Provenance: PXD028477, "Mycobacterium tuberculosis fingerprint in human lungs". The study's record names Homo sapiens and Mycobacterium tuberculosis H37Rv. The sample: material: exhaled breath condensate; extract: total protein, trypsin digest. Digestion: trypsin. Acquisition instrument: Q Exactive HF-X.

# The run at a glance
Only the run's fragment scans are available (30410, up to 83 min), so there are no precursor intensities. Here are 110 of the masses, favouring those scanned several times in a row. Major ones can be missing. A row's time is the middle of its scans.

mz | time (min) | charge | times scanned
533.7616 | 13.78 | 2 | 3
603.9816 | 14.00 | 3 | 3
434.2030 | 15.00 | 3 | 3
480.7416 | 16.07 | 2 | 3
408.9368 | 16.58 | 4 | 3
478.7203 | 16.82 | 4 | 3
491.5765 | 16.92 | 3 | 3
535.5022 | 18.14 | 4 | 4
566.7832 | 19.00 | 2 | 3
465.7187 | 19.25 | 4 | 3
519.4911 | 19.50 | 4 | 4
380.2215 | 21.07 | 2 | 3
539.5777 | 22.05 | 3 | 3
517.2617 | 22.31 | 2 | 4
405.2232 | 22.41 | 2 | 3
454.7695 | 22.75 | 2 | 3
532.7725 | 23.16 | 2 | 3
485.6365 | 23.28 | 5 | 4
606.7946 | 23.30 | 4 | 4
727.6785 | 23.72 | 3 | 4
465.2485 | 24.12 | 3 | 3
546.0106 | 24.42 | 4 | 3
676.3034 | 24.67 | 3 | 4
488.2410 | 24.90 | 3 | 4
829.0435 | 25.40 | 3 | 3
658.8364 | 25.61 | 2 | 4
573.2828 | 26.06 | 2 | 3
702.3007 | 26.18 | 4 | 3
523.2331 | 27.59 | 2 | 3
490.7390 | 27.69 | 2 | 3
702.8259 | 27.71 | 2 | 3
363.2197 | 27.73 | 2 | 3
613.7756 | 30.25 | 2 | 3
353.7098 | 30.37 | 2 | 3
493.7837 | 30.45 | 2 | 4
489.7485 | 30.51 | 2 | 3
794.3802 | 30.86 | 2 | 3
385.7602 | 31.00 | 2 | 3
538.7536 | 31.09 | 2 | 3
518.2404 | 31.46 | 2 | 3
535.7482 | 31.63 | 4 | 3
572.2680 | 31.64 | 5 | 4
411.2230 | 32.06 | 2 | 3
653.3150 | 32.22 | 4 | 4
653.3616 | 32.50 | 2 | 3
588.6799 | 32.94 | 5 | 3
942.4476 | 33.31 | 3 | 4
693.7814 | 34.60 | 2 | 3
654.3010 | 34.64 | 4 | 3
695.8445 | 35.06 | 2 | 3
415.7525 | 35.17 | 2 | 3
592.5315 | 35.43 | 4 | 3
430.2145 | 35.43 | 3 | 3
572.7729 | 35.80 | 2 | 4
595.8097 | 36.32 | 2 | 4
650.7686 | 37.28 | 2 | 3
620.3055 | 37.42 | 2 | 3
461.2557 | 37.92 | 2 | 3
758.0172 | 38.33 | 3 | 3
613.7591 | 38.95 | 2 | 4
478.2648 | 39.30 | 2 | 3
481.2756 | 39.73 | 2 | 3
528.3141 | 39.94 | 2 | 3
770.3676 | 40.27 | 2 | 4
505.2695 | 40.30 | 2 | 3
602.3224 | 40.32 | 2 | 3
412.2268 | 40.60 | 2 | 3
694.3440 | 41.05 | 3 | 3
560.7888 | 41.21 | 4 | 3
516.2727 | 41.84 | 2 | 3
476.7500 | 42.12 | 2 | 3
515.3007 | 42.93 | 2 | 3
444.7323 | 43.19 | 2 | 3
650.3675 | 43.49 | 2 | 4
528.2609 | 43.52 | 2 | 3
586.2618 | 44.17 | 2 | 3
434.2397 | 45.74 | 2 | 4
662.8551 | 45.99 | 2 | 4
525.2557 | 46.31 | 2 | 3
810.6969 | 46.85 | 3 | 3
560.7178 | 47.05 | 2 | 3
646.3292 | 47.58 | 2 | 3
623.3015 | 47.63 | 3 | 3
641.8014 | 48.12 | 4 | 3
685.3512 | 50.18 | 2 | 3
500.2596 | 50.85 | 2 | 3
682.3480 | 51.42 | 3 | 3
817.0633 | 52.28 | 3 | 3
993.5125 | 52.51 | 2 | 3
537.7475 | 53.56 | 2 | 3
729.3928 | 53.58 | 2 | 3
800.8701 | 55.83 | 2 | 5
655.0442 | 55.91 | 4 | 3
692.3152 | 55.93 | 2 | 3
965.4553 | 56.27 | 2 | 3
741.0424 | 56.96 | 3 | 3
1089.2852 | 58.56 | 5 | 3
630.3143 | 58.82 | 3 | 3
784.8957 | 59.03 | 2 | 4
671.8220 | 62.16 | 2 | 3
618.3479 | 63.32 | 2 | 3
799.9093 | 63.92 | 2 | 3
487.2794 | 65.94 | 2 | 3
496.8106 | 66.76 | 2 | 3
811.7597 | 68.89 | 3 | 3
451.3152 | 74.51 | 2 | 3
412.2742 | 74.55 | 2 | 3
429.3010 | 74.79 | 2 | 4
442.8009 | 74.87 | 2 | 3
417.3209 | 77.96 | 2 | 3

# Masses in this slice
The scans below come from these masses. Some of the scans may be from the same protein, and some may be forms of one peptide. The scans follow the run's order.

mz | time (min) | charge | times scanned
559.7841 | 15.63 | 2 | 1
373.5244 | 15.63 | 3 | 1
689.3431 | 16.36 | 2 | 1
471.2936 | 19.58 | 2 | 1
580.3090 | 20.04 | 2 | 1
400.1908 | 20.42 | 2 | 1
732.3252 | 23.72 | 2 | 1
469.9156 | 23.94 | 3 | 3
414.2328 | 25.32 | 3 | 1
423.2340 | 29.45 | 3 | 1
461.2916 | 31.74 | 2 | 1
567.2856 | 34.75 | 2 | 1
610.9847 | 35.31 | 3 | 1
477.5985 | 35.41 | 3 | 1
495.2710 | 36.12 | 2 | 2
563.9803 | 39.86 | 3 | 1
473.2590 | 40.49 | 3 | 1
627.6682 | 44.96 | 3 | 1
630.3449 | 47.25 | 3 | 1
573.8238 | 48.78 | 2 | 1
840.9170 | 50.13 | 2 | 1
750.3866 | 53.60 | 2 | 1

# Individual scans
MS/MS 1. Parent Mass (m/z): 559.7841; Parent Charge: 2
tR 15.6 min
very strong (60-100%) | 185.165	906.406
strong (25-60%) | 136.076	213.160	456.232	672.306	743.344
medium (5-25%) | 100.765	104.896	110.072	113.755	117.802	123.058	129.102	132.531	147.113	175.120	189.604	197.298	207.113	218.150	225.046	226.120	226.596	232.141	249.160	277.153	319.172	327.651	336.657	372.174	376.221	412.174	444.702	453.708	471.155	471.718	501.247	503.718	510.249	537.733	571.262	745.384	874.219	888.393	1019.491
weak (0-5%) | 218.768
Peak identities:
906.406  y8
185.165  a2
743.344  y7
136.076  immonium Y
456.232  y4
213.160  b2
672.306  y6
453.708  y8^2
510.249  y9^2
175.120  y1
336.657  y6^2
372.174  y7^2
110.072  immonium H
1019.491  y9
571.262  y5
888.393  y8-H2O
319.172  y3
232.141  y2
249.160  internal-LY-CO
376.221  b3
327.651  y6-H2O^2
277.153  internal-LY
501.247  y9-H2O^2
444.702  y8-H2O^2
ID: VLYATDHSGR (almost certain, 99%)
Protein: Putative NAD(P)H nitroreductase acg (acg, P9WIZ9)

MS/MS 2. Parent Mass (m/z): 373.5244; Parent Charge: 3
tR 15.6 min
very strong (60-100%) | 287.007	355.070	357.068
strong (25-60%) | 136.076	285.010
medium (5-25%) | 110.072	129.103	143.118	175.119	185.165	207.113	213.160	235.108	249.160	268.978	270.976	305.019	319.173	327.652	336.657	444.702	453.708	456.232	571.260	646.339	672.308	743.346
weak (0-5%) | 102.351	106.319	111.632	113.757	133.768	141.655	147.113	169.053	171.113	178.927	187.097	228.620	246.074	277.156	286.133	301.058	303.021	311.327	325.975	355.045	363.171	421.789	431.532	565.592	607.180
The same neutral mass as scan 1, in a different charge state and at about the same time. Shared peaks include that scan's y1, y3, y4, y5, y6, y6^2, y7 and y8^2.
Peak identities:
136.076  immonium Y
185.165  a2
672.308  y6
456.232  y4
336.657  y6^2
743.346  y7
319.173  y3
453.708  y8^2
110.072  immonium H
571.260  y5
175.119  y1
444.702  y8-H2O^2
327.652  y6-H2O^2
213.160  b2
228.620  y4^2
363.171  y7-H2O^2
286.133  y5^2
ID: VLYATDHSGR (almost certain, 99%)
Protein: Putative NAD(P)H nitroreductase acg (acg, P9WIZ9)

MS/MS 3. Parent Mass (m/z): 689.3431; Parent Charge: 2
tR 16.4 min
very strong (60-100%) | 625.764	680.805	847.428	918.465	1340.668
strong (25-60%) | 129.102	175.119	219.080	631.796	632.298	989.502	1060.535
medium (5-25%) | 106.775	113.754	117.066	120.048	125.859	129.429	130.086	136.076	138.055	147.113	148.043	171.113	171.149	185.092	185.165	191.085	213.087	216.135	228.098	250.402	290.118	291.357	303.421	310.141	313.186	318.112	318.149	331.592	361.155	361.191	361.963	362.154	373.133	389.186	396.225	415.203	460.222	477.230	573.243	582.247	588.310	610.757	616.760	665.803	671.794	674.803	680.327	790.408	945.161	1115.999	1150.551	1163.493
Peak identities:
847.428  y8
918.465  y9
1060.535  y11
989.502  y10
175.119  y1
290.118  internal-AM(ox)A
318.149  b3
361.155  internal-AM(ox)AA
790.408  y7
389.186  b4
460.222  b5
588.310  y5
171.113  b2
396.225  b5-CH4SO
361.191  a4
ID: VAM(ox)AAAGTTANVER (almost certain, 99%)
Protein: Putative NAD(P)H nitroreductase acg (acg, P9WIZ9)

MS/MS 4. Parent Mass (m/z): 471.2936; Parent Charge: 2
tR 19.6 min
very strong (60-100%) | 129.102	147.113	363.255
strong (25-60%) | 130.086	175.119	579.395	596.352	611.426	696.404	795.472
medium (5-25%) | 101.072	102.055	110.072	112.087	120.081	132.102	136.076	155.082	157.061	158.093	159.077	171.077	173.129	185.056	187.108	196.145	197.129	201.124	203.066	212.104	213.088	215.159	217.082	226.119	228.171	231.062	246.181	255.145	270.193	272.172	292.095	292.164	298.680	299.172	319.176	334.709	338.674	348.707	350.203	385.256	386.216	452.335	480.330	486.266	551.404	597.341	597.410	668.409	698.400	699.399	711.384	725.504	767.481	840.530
Peak identities:
129.102  y1-H2O
363.255  y6^2
147.113  y1
130.086  y1-NH3
696.404  b6
795.472  b7
480.330  internal-IRPI
767.481  a7
246.181  y2
668.409  a6
725.504  y6
486.266  b4
217.082  b2
228.171  y2-H2O
292.164  b5^2
840.530  y7
112.087  immonium R-NH3
348.707  b6^2
ID: TDIRPIVK (almost certain, 99%)
Protein: Large ribosomal subunit protein bL33A (rpmG1, P9WH97)

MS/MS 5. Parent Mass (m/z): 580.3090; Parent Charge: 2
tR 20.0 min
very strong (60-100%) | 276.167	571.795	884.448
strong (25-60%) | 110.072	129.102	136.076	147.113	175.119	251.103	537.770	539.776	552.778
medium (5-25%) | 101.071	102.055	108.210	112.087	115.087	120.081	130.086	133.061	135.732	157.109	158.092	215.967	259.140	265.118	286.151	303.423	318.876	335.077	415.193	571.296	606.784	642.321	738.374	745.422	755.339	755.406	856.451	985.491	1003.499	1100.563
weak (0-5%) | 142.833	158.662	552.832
Peak identities:
276.167  y2
884.448  b7
571.795  parent-NH3^2
175.119  y1
856.451  y7-H2O
1003.499  y8
642.321  b5
755.406  b6
158.092  y1-NH3
415.193  b3
112.087  immonium R-NH3
259.140  y2-NH3
102.055  immonium E
985.491  b8
745.422  y6
738.374  b6-NH3
571.296  parent-H2O^2
286.151  b2
157.109  y1-H2O
ID: REENLLETR (almost certain, 99%)
Protein: ABC transporter ATP-binding/permease protein Rv1747 (Rv1747, O65934)

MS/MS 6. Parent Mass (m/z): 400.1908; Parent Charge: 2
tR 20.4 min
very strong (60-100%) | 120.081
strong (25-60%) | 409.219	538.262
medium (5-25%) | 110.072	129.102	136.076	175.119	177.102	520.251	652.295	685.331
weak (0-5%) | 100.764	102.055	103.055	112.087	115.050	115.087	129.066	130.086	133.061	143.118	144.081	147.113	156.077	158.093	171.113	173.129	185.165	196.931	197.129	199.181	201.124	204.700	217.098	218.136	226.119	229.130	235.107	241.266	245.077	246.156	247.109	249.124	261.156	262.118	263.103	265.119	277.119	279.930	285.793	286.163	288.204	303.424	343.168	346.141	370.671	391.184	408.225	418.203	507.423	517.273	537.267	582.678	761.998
Peak identities:
120.081  immonium F
538.262  y4
409.219  y3
175.119  y1
520.251  y4-H2O
136.076  immonium Y
685.331  y5
249.124  internal-FE-CO
246.156  y2
277.119  internal-FE
115.050  b2
229.130  y2-NH3
262.118  b3
235.107  internal-YA
102.055  immonium E
343.168  y5^2
158.093  y1-NH3
112.087  immonium R-NH3
391.184  parent-H2O^2
ID: GGFEYAR (almost certain, 99%)
Protein: Cystathionine gamma-synthase (metB, P9WGB7)

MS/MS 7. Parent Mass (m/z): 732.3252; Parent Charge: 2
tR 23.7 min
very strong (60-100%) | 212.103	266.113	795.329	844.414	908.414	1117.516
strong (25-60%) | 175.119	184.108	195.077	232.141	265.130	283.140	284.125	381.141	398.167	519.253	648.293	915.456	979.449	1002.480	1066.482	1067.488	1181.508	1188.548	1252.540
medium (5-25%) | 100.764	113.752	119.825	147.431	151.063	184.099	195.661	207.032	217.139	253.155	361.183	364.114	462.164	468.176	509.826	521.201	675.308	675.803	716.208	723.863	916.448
Peak identities:
212.103  b2
795.329  y7
266.113  b3-NH3
1117.516  y11-CH4SO
844.414  y8-CH4SO
908.414  y8
1181.508  y11
284.125  internal-PAD
519.253  y5
232.141  y2
1002.480  y10-CH4SO
915.456  y9-CH4SO
648.293  y6
283.140  b3
398.167  b4
195.077  b2-NH3
184.108  a2
175.119  y1
1252.540  y12
1188.548  y12-CH4SO
1067.488  y10 13C
265.130  b3-H2O
1066.482  y10
979.449  y9
381.141  b4-NH3
468.176  b5-NH3
675.308  y13^2
361.183  y3
ID: NPADSALM(ox)ESAEGR (almost certain, 99%)
Protein: N-acetylmuramoyl-L-alanine amidase Rv3717 (Rv3717, I6Y4D2)

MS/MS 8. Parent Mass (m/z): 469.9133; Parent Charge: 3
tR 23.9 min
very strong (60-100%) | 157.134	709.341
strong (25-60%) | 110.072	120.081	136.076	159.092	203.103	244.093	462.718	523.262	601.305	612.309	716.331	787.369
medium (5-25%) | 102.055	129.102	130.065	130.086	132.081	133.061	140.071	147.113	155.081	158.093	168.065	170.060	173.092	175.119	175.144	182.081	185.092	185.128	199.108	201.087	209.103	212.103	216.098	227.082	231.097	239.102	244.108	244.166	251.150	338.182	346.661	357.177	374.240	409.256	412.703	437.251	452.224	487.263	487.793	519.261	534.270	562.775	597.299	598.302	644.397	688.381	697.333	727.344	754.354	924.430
Peak identities:
157.134  a2
462.718  y10^2
787.369  y9
110.072  immonium H
716.331  y8
612.309  y13^2
244.093  internal-ADG
601.305  y7
185.128  b2
175.119  y1
562.775  y12^2
338.182  internal-SLH
924.430  y10
519.261  y11^2
212.103  internal-GGP
216.098  internal-ASG
487.263  y5
437.251  internal-VSLH
158.093  y1-NH3
ID: AIVSLHADGGPASGR (highly likely, 90%)
Protein: N-acetylmuramoyl-L-alanine amidase Rv3717 (Rv3717, I6Y4D2)

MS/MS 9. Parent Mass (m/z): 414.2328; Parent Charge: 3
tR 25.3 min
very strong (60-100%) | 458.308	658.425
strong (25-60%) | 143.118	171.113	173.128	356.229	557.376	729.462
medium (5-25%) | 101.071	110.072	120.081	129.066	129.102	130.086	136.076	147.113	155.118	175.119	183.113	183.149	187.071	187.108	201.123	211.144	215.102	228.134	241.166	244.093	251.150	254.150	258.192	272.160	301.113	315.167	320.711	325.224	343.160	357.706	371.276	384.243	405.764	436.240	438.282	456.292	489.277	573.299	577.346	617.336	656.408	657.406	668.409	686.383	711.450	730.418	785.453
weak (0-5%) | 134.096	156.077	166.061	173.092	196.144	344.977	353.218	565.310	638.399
Peak identities:
143.118  a2
171.113  b2
244.093  internal-GAD
785.453  y7
686.383  y6
573.299  y5
129.102  y1-H2O
110.072  immonium H
436.240  y4
147.113  y1
343.160  internal-GADV
130.086  y1-NH3
ID: LGADVVLHSTTK (highly likely, 90%)
Protein: Cystathionine gamma-synthase (metB, P9WGB7)

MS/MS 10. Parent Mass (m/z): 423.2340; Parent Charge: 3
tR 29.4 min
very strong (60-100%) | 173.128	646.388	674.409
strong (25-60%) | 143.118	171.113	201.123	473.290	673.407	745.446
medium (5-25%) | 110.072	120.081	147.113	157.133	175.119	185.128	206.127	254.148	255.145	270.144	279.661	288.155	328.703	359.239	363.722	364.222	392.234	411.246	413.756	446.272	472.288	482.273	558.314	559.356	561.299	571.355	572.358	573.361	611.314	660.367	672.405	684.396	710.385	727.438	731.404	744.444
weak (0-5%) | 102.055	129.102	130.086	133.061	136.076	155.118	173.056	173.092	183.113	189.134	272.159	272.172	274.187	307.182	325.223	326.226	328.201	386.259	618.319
Peak identities:
120.081  immonium F
611.314  b5
175.119  y1
558.314  y4
411.246  y3
482.273  b4
110.072  immonium H
206.127  y3^2
279.661  y4^2
710.385  b6
102.055  immonium E
274.187  y2
ID: RPIDEVFHVR (highly likely, 90%)
Protein: Putative NAD(P)H nitroreductase acg (acg, P9WIZ9)

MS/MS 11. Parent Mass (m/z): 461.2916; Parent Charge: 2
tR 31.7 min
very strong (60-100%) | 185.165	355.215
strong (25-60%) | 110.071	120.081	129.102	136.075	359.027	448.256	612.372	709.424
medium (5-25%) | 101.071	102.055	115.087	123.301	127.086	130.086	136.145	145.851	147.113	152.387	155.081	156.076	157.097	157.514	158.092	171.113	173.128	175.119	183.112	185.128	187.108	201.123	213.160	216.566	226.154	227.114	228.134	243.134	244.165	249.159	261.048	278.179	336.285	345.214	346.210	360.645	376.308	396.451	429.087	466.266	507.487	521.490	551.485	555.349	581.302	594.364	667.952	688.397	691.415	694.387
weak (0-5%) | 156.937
Peak identities:
355.215  y7^2
185.165  a2
709.424  y7
612.372  y6
129.102  y1-H2O
555.349  y5
244.165  y2
147.113  y1
213.160  b2
155.081  internal-PG
466.266  internal-PGPLT
278.179  y5^2
130.086  y1-NH3
127.086  internal-PG-CO
345.214  y3
346.210  y7-H2O^2
594.364  y6-H2O
226.154  y2-H2O
691.415  y7-H2O
ID: LVPGPLTPK (almost certain, 99%)
Protein: ABC transporter ATP-binding/permease protein Rv1747 (Rv1747, O65934)

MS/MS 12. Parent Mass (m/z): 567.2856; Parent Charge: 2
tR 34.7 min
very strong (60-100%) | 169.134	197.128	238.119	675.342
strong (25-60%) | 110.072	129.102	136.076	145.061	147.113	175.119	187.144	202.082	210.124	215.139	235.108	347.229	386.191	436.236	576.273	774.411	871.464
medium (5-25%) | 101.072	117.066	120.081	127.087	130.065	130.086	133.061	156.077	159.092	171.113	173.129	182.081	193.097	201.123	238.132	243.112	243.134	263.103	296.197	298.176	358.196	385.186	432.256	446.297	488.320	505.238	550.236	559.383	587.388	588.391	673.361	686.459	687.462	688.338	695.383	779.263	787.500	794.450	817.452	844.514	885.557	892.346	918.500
Peak identities:
675.342  y6
871.464  y8
235.108  a2
576.273  y5
175.119  y1
436.236  y8^2
774.411  y7
120.081  immonium F
505.238  y4
296.197  internal-PVV
263.103  b2
ID: DFPVVANTDR (almost certain, 99%)
Protein: Putative NAD(P)H nitroreductase acg (acg, P9WIZ9)

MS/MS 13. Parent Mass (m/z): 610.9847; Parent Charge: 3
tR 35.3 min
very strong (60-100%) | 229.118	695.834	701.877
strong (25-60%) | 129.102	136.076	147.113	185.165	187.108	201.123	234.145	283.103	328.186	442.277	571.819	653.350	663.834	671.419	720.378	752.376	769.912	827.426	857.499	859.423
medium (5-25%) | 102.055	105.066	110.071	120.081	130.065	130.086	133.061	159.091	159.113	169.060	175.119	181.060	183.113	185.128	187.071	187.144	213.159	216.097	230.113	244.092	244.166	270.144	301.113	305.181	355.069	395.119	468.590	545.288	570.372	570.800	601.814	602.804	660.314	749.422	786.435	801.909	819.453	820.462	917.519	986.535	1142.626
Peak identities:
229.118  b2
695.834  y13^2
752.376  y14^2
129.102  y1-H2O
328.186  b3
147.113  y1
201.123  a2
234.145  y2
720.378  y14-CH4SO^2
663.834  y13-CH4SO^2
769.912  y15-CH4SO^2
859.423  y16^2
827.426  y16-CH4SO^2
545.288  y10^2
801.909  y15^2
660.314  y12^2
230.113  internal-AAS
130.086  y1-NH3
102.055  immonium E
305.181  y3
602.804  y11^2
570.800  y11-CH4SO^2
786.435  y8
ID: IDVIADDM(ox)RPELAAASK (highly likely, 90%)
Protein: Putative NAD(P)H nitroreductase acg (acg, P9WIZ9)

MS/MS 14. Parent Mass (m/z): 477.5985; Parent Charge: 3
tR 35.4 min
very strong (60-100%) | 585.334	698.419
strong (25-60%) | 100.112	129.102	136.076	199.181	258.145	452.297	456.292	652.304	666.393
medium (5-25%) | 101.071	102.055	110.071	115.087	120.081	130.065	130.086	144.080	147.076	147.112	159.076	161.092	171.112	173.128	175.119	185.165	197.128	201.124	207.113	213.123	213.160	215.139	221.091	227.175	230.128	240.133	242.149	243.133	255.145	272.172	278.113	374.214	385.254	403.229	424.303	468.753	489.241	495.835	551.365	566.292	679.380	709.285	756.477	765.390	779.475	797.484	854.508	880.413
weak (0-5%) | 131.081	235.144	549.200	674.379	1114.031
Peak identities:
666.393  b6
136.076  immonium Y
652.304  y5
452.297  b4
175.119  y1
489.241  y4
374.214  y3
120.081  b2-NH3^2
880.413  y7
101.071  immonium Q
779.475  b7
551.365  b5
424.303  a4
765.390  y6
ID: RVPVVDIYDAQR (almost certain, 99%)
Protein: ABC transporter ATP-binding/permease protein Rv1747 (Rv1747, O65934)
Another precursor seems to contribute: TGVIEALPR [z=2] - b2 159.076, b3 258.145, y2 272.172, y3 385.254, y4 456.292, y5 585.334, y6 698.419, y7 797.484, y8 854.508

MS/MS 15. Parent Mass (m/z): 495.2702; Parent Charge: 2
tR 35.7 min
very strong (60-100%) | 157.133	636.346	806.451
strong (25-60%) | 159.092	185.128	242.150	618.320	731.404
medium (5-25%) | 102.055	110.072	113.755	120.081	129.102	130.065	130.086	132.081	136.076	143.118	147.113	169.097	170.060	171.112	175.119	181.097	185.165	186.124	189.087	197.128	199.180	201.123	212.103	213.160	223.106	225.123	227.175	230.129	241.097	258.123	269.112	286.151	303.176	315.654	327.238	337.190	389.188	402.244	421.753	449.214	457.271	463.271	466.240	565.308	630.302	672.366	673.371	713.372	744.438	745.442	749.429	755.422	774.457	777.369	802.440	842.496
Peak identities:
618.320  y5
731.404  y6
159.092  immonium W
175.119  y1
802.440  y7
258.123  b2
230.129  a2
286.151  y2-NH3
303.176  y2
402.244  y3
102.055  immonium E
ID: WALSEVQR via the M+1 peak (highly likely, 90%)
Protein: Probable conserved transmembrane protein (Rv3645, I6X7Z3)

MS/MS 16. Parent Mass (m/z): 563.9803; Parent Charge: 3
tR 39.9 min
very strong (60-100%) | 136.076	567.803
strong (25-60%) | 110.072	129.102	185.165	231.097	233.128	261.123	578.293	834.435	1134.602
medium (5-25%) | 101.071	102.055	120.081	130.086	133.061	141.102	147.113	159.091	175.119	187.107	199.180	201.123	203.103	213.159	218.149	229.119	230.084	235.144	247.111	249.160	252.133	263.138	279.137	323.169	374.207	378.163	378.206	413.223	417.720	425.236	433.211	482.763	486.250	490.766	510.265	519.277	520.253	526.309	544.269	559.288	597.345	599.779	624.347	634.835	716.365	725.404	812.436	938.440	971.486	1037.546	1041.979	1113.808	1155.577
Peak identities:
567.803  y11^2
185.165  a2
110.072  immonium H
1134.602  y11
812.436  y7
213.159  b2
175.119  y1
490.766  y9^2
624.347  y12^2
1037.546  y10
519.277  y10^2
597.345  y5
526.309  y4
725.404  y6
102.055  immonium E
101.071  immonium Q
413.223  y3
559.288  y11-NH3^2
252.133  internal-PGP
425.236  b4-H2O
323.169  internal-PGPA
ID: LVTEIPGPASQALTHR (almost certain, 99%)
Protein: 4-aminobutyrate aminotransferase (gabT, P9WQ79)

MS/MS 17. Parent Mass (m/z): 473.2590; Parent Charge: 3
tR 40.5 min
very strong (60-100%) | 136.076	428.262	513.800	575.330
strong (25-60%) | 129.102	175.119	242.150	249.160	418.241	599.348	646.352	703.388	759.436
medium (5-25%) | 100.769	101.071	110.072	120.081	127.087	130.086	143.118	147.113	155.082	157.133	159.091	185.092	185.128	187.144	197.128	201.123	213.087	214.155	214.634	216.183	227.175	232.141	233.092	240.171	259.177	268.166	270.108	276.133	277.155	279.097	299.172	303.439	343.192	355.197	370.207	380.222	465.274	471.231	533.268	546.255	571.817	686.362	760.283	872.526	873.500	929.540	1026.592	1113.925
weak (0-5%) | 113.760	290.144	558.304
Peak identities:
513.800  y9^2
136.076  immonium Y
759.436  y6
249.160  a2
646.352  y5
175.119  y1
418.241  y3
533.268  y4
270.108  internal-DPG
268.166  internal-PGI
155.082  internal-PG
929.540  y8
465.274  y8^2
1026.592  y9
213.087  internal-DP
185.092  internal-DP-CO
380.222  y6^2
227.175  internal-II
546.255  b5
872.526  y7
277.155  b2
279.097  internal-YD
127.087  internal-PG-CO
290.144  y2
ID: IYDPGIILDKDR (almost certain, 99%)
Protein: Putative diacylated glycolipid transporter LprF (lprF, P9WK47)

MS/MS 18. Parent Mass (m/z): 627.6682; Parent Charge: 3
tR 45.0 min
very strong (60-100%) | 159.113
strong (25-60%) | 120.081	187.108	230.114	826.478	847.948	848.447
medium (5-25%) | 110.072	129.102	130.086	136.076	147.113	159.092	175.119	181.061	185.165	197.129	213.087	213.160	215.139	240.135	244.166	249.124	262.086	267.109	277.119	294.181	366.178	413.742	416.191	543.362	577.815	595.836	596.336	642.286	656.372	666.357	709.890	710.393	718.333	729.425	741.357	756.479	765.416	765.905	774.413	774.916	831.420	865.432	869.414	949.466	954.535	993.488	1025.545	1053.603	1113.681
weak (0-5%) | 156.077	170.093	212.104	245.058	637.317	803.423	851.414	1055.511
Peak identities:
159.113  a2
826.478  y8
120.081  immonium F
848.447  y15^2 13C
847.948  y15^2
187.108  b2
954.535  y9
543.362  y5
1053.603  y10
277.119  internal-FE
175.119  y1
366.178  internal-VEH
110.072  immonium H
413.742  y8^2
774.916  y14^2 13C
213.160  internal-VI
249.124  internal-FE-CO
710.393  y13^2 13C
774.413  y14^2
185.165  internal-VI-CO
267.109  internal-EH
709.890  y13^2
596.336  y11^2 13C
595.836  y11^2
765.905  y14-NH3^2
729.425  y7
1055.511  b9
ID: SVFEVEHVQPGEGVIVR (almost certain, 99%)
Protein: Uncharacterized protein (Rv0613c, I6Y897)

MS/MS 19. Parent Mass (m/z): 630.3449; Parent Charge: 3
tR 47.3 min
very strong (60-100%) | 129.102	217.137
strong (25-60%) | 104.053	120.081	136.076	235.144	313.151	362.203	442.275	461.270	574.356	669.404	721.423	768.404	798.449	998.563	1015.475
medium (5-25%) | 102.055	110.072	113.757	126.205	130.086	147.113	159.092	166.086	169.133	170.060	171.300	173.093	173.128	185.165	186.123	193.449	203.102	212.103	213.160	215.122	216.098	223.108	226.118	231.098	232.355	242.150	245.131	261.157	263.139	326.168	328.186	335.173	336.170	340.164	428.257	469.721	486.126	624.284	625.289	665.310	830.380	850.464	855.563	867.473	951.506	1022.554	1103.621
Peak identities:
129.102  y1-H2O
120.081  immonium F
721.423  y6
362.203  y3
461.270  y4
768.404  b7
104.053  immonium M
313.151  internal-PNT
574.356  y5
1022.554  y9
261.157  y2
147.113  y1
850.464  y7
867.473  b8
102.055  immonium E
335.173  b6^2
951.506  y8
326.168  b6-H2O^2
1103.621  y10-H2O
173.093  y3-NH3^2
340.164  b3-NH3
130.086  y1-NH3
ID: MKPNTPVVATEFLVTNK (almost certain, 99%)
Protein: Putative diacylated glycolipid transporter LprF (lprF, P9WK47)

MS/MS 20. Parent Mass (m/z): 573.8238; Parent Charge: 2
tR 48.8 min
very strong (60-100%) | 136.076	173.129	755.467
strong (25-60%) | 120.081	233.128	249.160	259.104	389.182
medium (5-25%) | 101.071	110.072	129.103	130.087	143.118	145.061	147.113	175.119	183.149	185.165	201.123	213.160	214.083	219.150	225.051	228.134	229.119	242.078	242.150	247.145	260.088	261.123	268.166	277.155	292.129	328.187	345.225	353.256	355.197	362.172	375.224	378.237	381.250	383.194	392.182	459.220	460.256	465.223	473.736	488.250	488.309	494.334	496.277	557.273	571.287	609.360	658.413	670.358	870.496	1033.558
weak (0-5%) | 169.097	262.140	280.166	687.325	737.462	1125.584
Against scan 17, the neutral mass is about 271.12 Da lighter. Shared peaks include that scan's b2. Moved by the same mass: scan 17's y3 to 147.113 (y1 here), y4 to 262.140 (y2 here), y5 to 375.224 (y3 here), y6 to 488.309 (y4 here), y8 to 658.413 (y6 here).
Peak identities:
755.467  y7
136.076  immonium Y
249.160  a2
870.496  y8
375.224  y3
381.250  internal-PGII
268.166  internal-PGI
488.309  y4
277.155  b2
378.237  y7^2
129.103  y1-H2O
1033.558  y9
609.360  internal-PGIILD
658.413  y6
147.113  y1
494.334  internal-PGIIL
383.194  internal-DPGI
130.087  y1-NH3
392.182  b3
262.140  y2
737.462  y7-H2O
ID: IYDPGIILDK (almost certain, 99%)
Protein: Putative diacylated glycolipid transporter LprF (lprF, P9WK47)

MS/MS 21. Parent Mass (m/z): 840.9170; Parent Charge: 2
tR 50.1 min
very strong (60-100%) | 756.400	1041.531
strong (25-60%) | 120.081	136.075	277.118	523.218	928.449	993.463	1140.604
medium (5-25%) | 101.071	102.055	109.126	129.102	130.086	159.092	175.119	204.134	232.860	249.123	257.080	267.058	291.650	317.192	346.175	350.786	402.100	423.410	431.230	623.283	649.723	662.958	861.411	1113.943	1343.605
Peak identities:
756.400  y7
1041.531  y10
928.449  y9
277.118  b2
1140.604  y11
136.075  immonium Y
523.218  b4-H2O
120.081  immonium F
249.123  a2
175.119  y1
317.192  y3
102.055  immonium E
ID: FEYTVIGDPVNEAAR (almost certain, 99%)
Protein: Probable conserved transmembrane protein (Rv3645, I6X7Z3)

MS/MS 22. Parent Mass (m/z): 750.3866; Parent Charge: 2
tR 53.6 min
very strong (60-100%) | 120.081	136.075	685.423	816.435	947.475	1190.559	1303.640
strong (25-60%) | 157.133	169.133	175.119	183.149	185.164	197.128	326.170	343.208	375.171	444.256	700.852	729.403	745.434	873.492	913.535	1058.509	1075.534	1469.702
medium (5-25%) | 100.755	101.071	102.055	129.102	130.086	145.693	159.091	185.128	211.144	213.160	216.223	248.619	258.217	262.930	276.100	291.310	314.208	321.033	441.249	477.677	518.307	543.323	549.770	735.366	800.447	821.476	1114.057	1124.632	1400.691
Peak identities:
1190.559  y10
816.435  y7
1303.640  y11
947.475  y8
700.852  y12^2
326.170  internal-PLD
1075.534  y9
729.403  y6
197.128  b2
175.119  y1
343.208  y3
444.256  y4
169.133  a2
1058.509  y9-NH3
1400.691  y12
159.091  immonium W
101.071  immonium Q
543.323  y5
ID: VPLDQMSWVTPAR (almost certain, 99%)
Protein: ABC transporter ATP-binding/permease protein Rv1747 (Rv1747, O65934)

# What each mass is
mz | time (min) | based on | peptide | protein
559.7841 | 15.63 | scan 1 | VLYATDHSGR | acg
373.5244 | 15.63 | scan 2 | VLYATDHSGR | acg
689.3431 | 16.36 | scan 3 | VAM(ox)AAAGTTANVER | acg
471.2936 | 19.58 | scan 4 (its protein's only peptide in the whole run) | TDIRPIVK | rpmG1 (rests on one peptide)
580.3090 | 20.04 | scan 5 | REENLLETR | Rv1747
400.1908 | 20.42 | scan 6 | GGFEYAR | metB
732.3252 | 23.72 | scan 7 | NPADSALM(ox)ESAEGR | Rv3717
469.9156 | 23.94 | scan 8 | AIVSLHADGGPASGR | Rv3717
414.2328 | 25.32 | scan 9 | LGADVVLHSTTK | metB
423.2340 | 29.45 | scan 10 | RPIDEVFHVR | acg
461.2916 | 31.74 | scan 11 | LVPGPLTPK | Rv1747
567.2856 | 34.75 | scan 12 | DFPVVANTDR | acg
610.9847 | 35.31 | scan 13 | IDVIADDM(ox)RPELAAASK | acg
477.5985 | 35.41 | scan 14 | RVPVVDIYDAQR | Rv1747
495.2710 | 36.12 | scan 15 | WALSEVQR via the M+1 peak | Probable conserved transmembrane protein (I6X7Z3)
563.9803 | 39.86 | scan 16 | LVTEIPGPASQALTHR | gabT
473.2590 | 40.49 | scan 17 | IYDPGIILDKDR | lprF
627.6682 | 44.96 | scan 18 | SVFEVEHVQPGEGVIVR | Uncharacterized protein (I6Y897)
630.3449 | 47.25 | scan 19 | MKPNTPVVATEFLVTNK | lprF
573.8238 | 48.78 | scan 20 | IYDPGIILDK | lprF
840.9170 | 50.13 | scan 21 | FEYTVIGDPVNEAAR | Probable conserved transmembrane protein (I6X7Z3)
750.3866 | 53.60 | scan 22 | VPLDQMSWVTPAR | Rv1747

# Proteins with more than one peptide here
- Scans 1, 2, 3, 10, 12 and 13: 5 peptides of Putative NAD(P)H nitroreductase acg (acg, P9WIZ9). These scans cover residues 48-57, 72-85, 151-167, 215-224 and 317-326 of its 331 residues.
- Scans 5, 11, 14 and 22: 4 peptides of ABC transporter ATP-binding/permease protein Rv1747 (Rv1747, O65934). These scans cover residues 77-88, 307-315, 792-804 and 819-827 of its 865 residues.
- Scans 6 and 9: 2 peptides of Cystathionine gamma-synthase (metB, P9WGB7). These scans cover residues 52-58 and 197-208 of its 388 residues.
- Scans 7 and 8: 2 peptides of N-acetylmuramoyl-L-alanine amidase Rv3717 (Rv3717, I6Y4D2). These scans cover residues 120-134 and 206-219 of its 241 residues.
- Scans 15 and 21: 2 peptides of Probable conserved transmembrane protein (Rv3645, I6X7Z3). These scans cover residues 289-296 and 470-484 of its 549 residues.
- Scans 17, 19 and 20: 3 peptides of Putative diacylated glycolipid transporter LprF (lprF, P9WK47). These scans cover residues 114-130 and 149-160 of its 261 residues.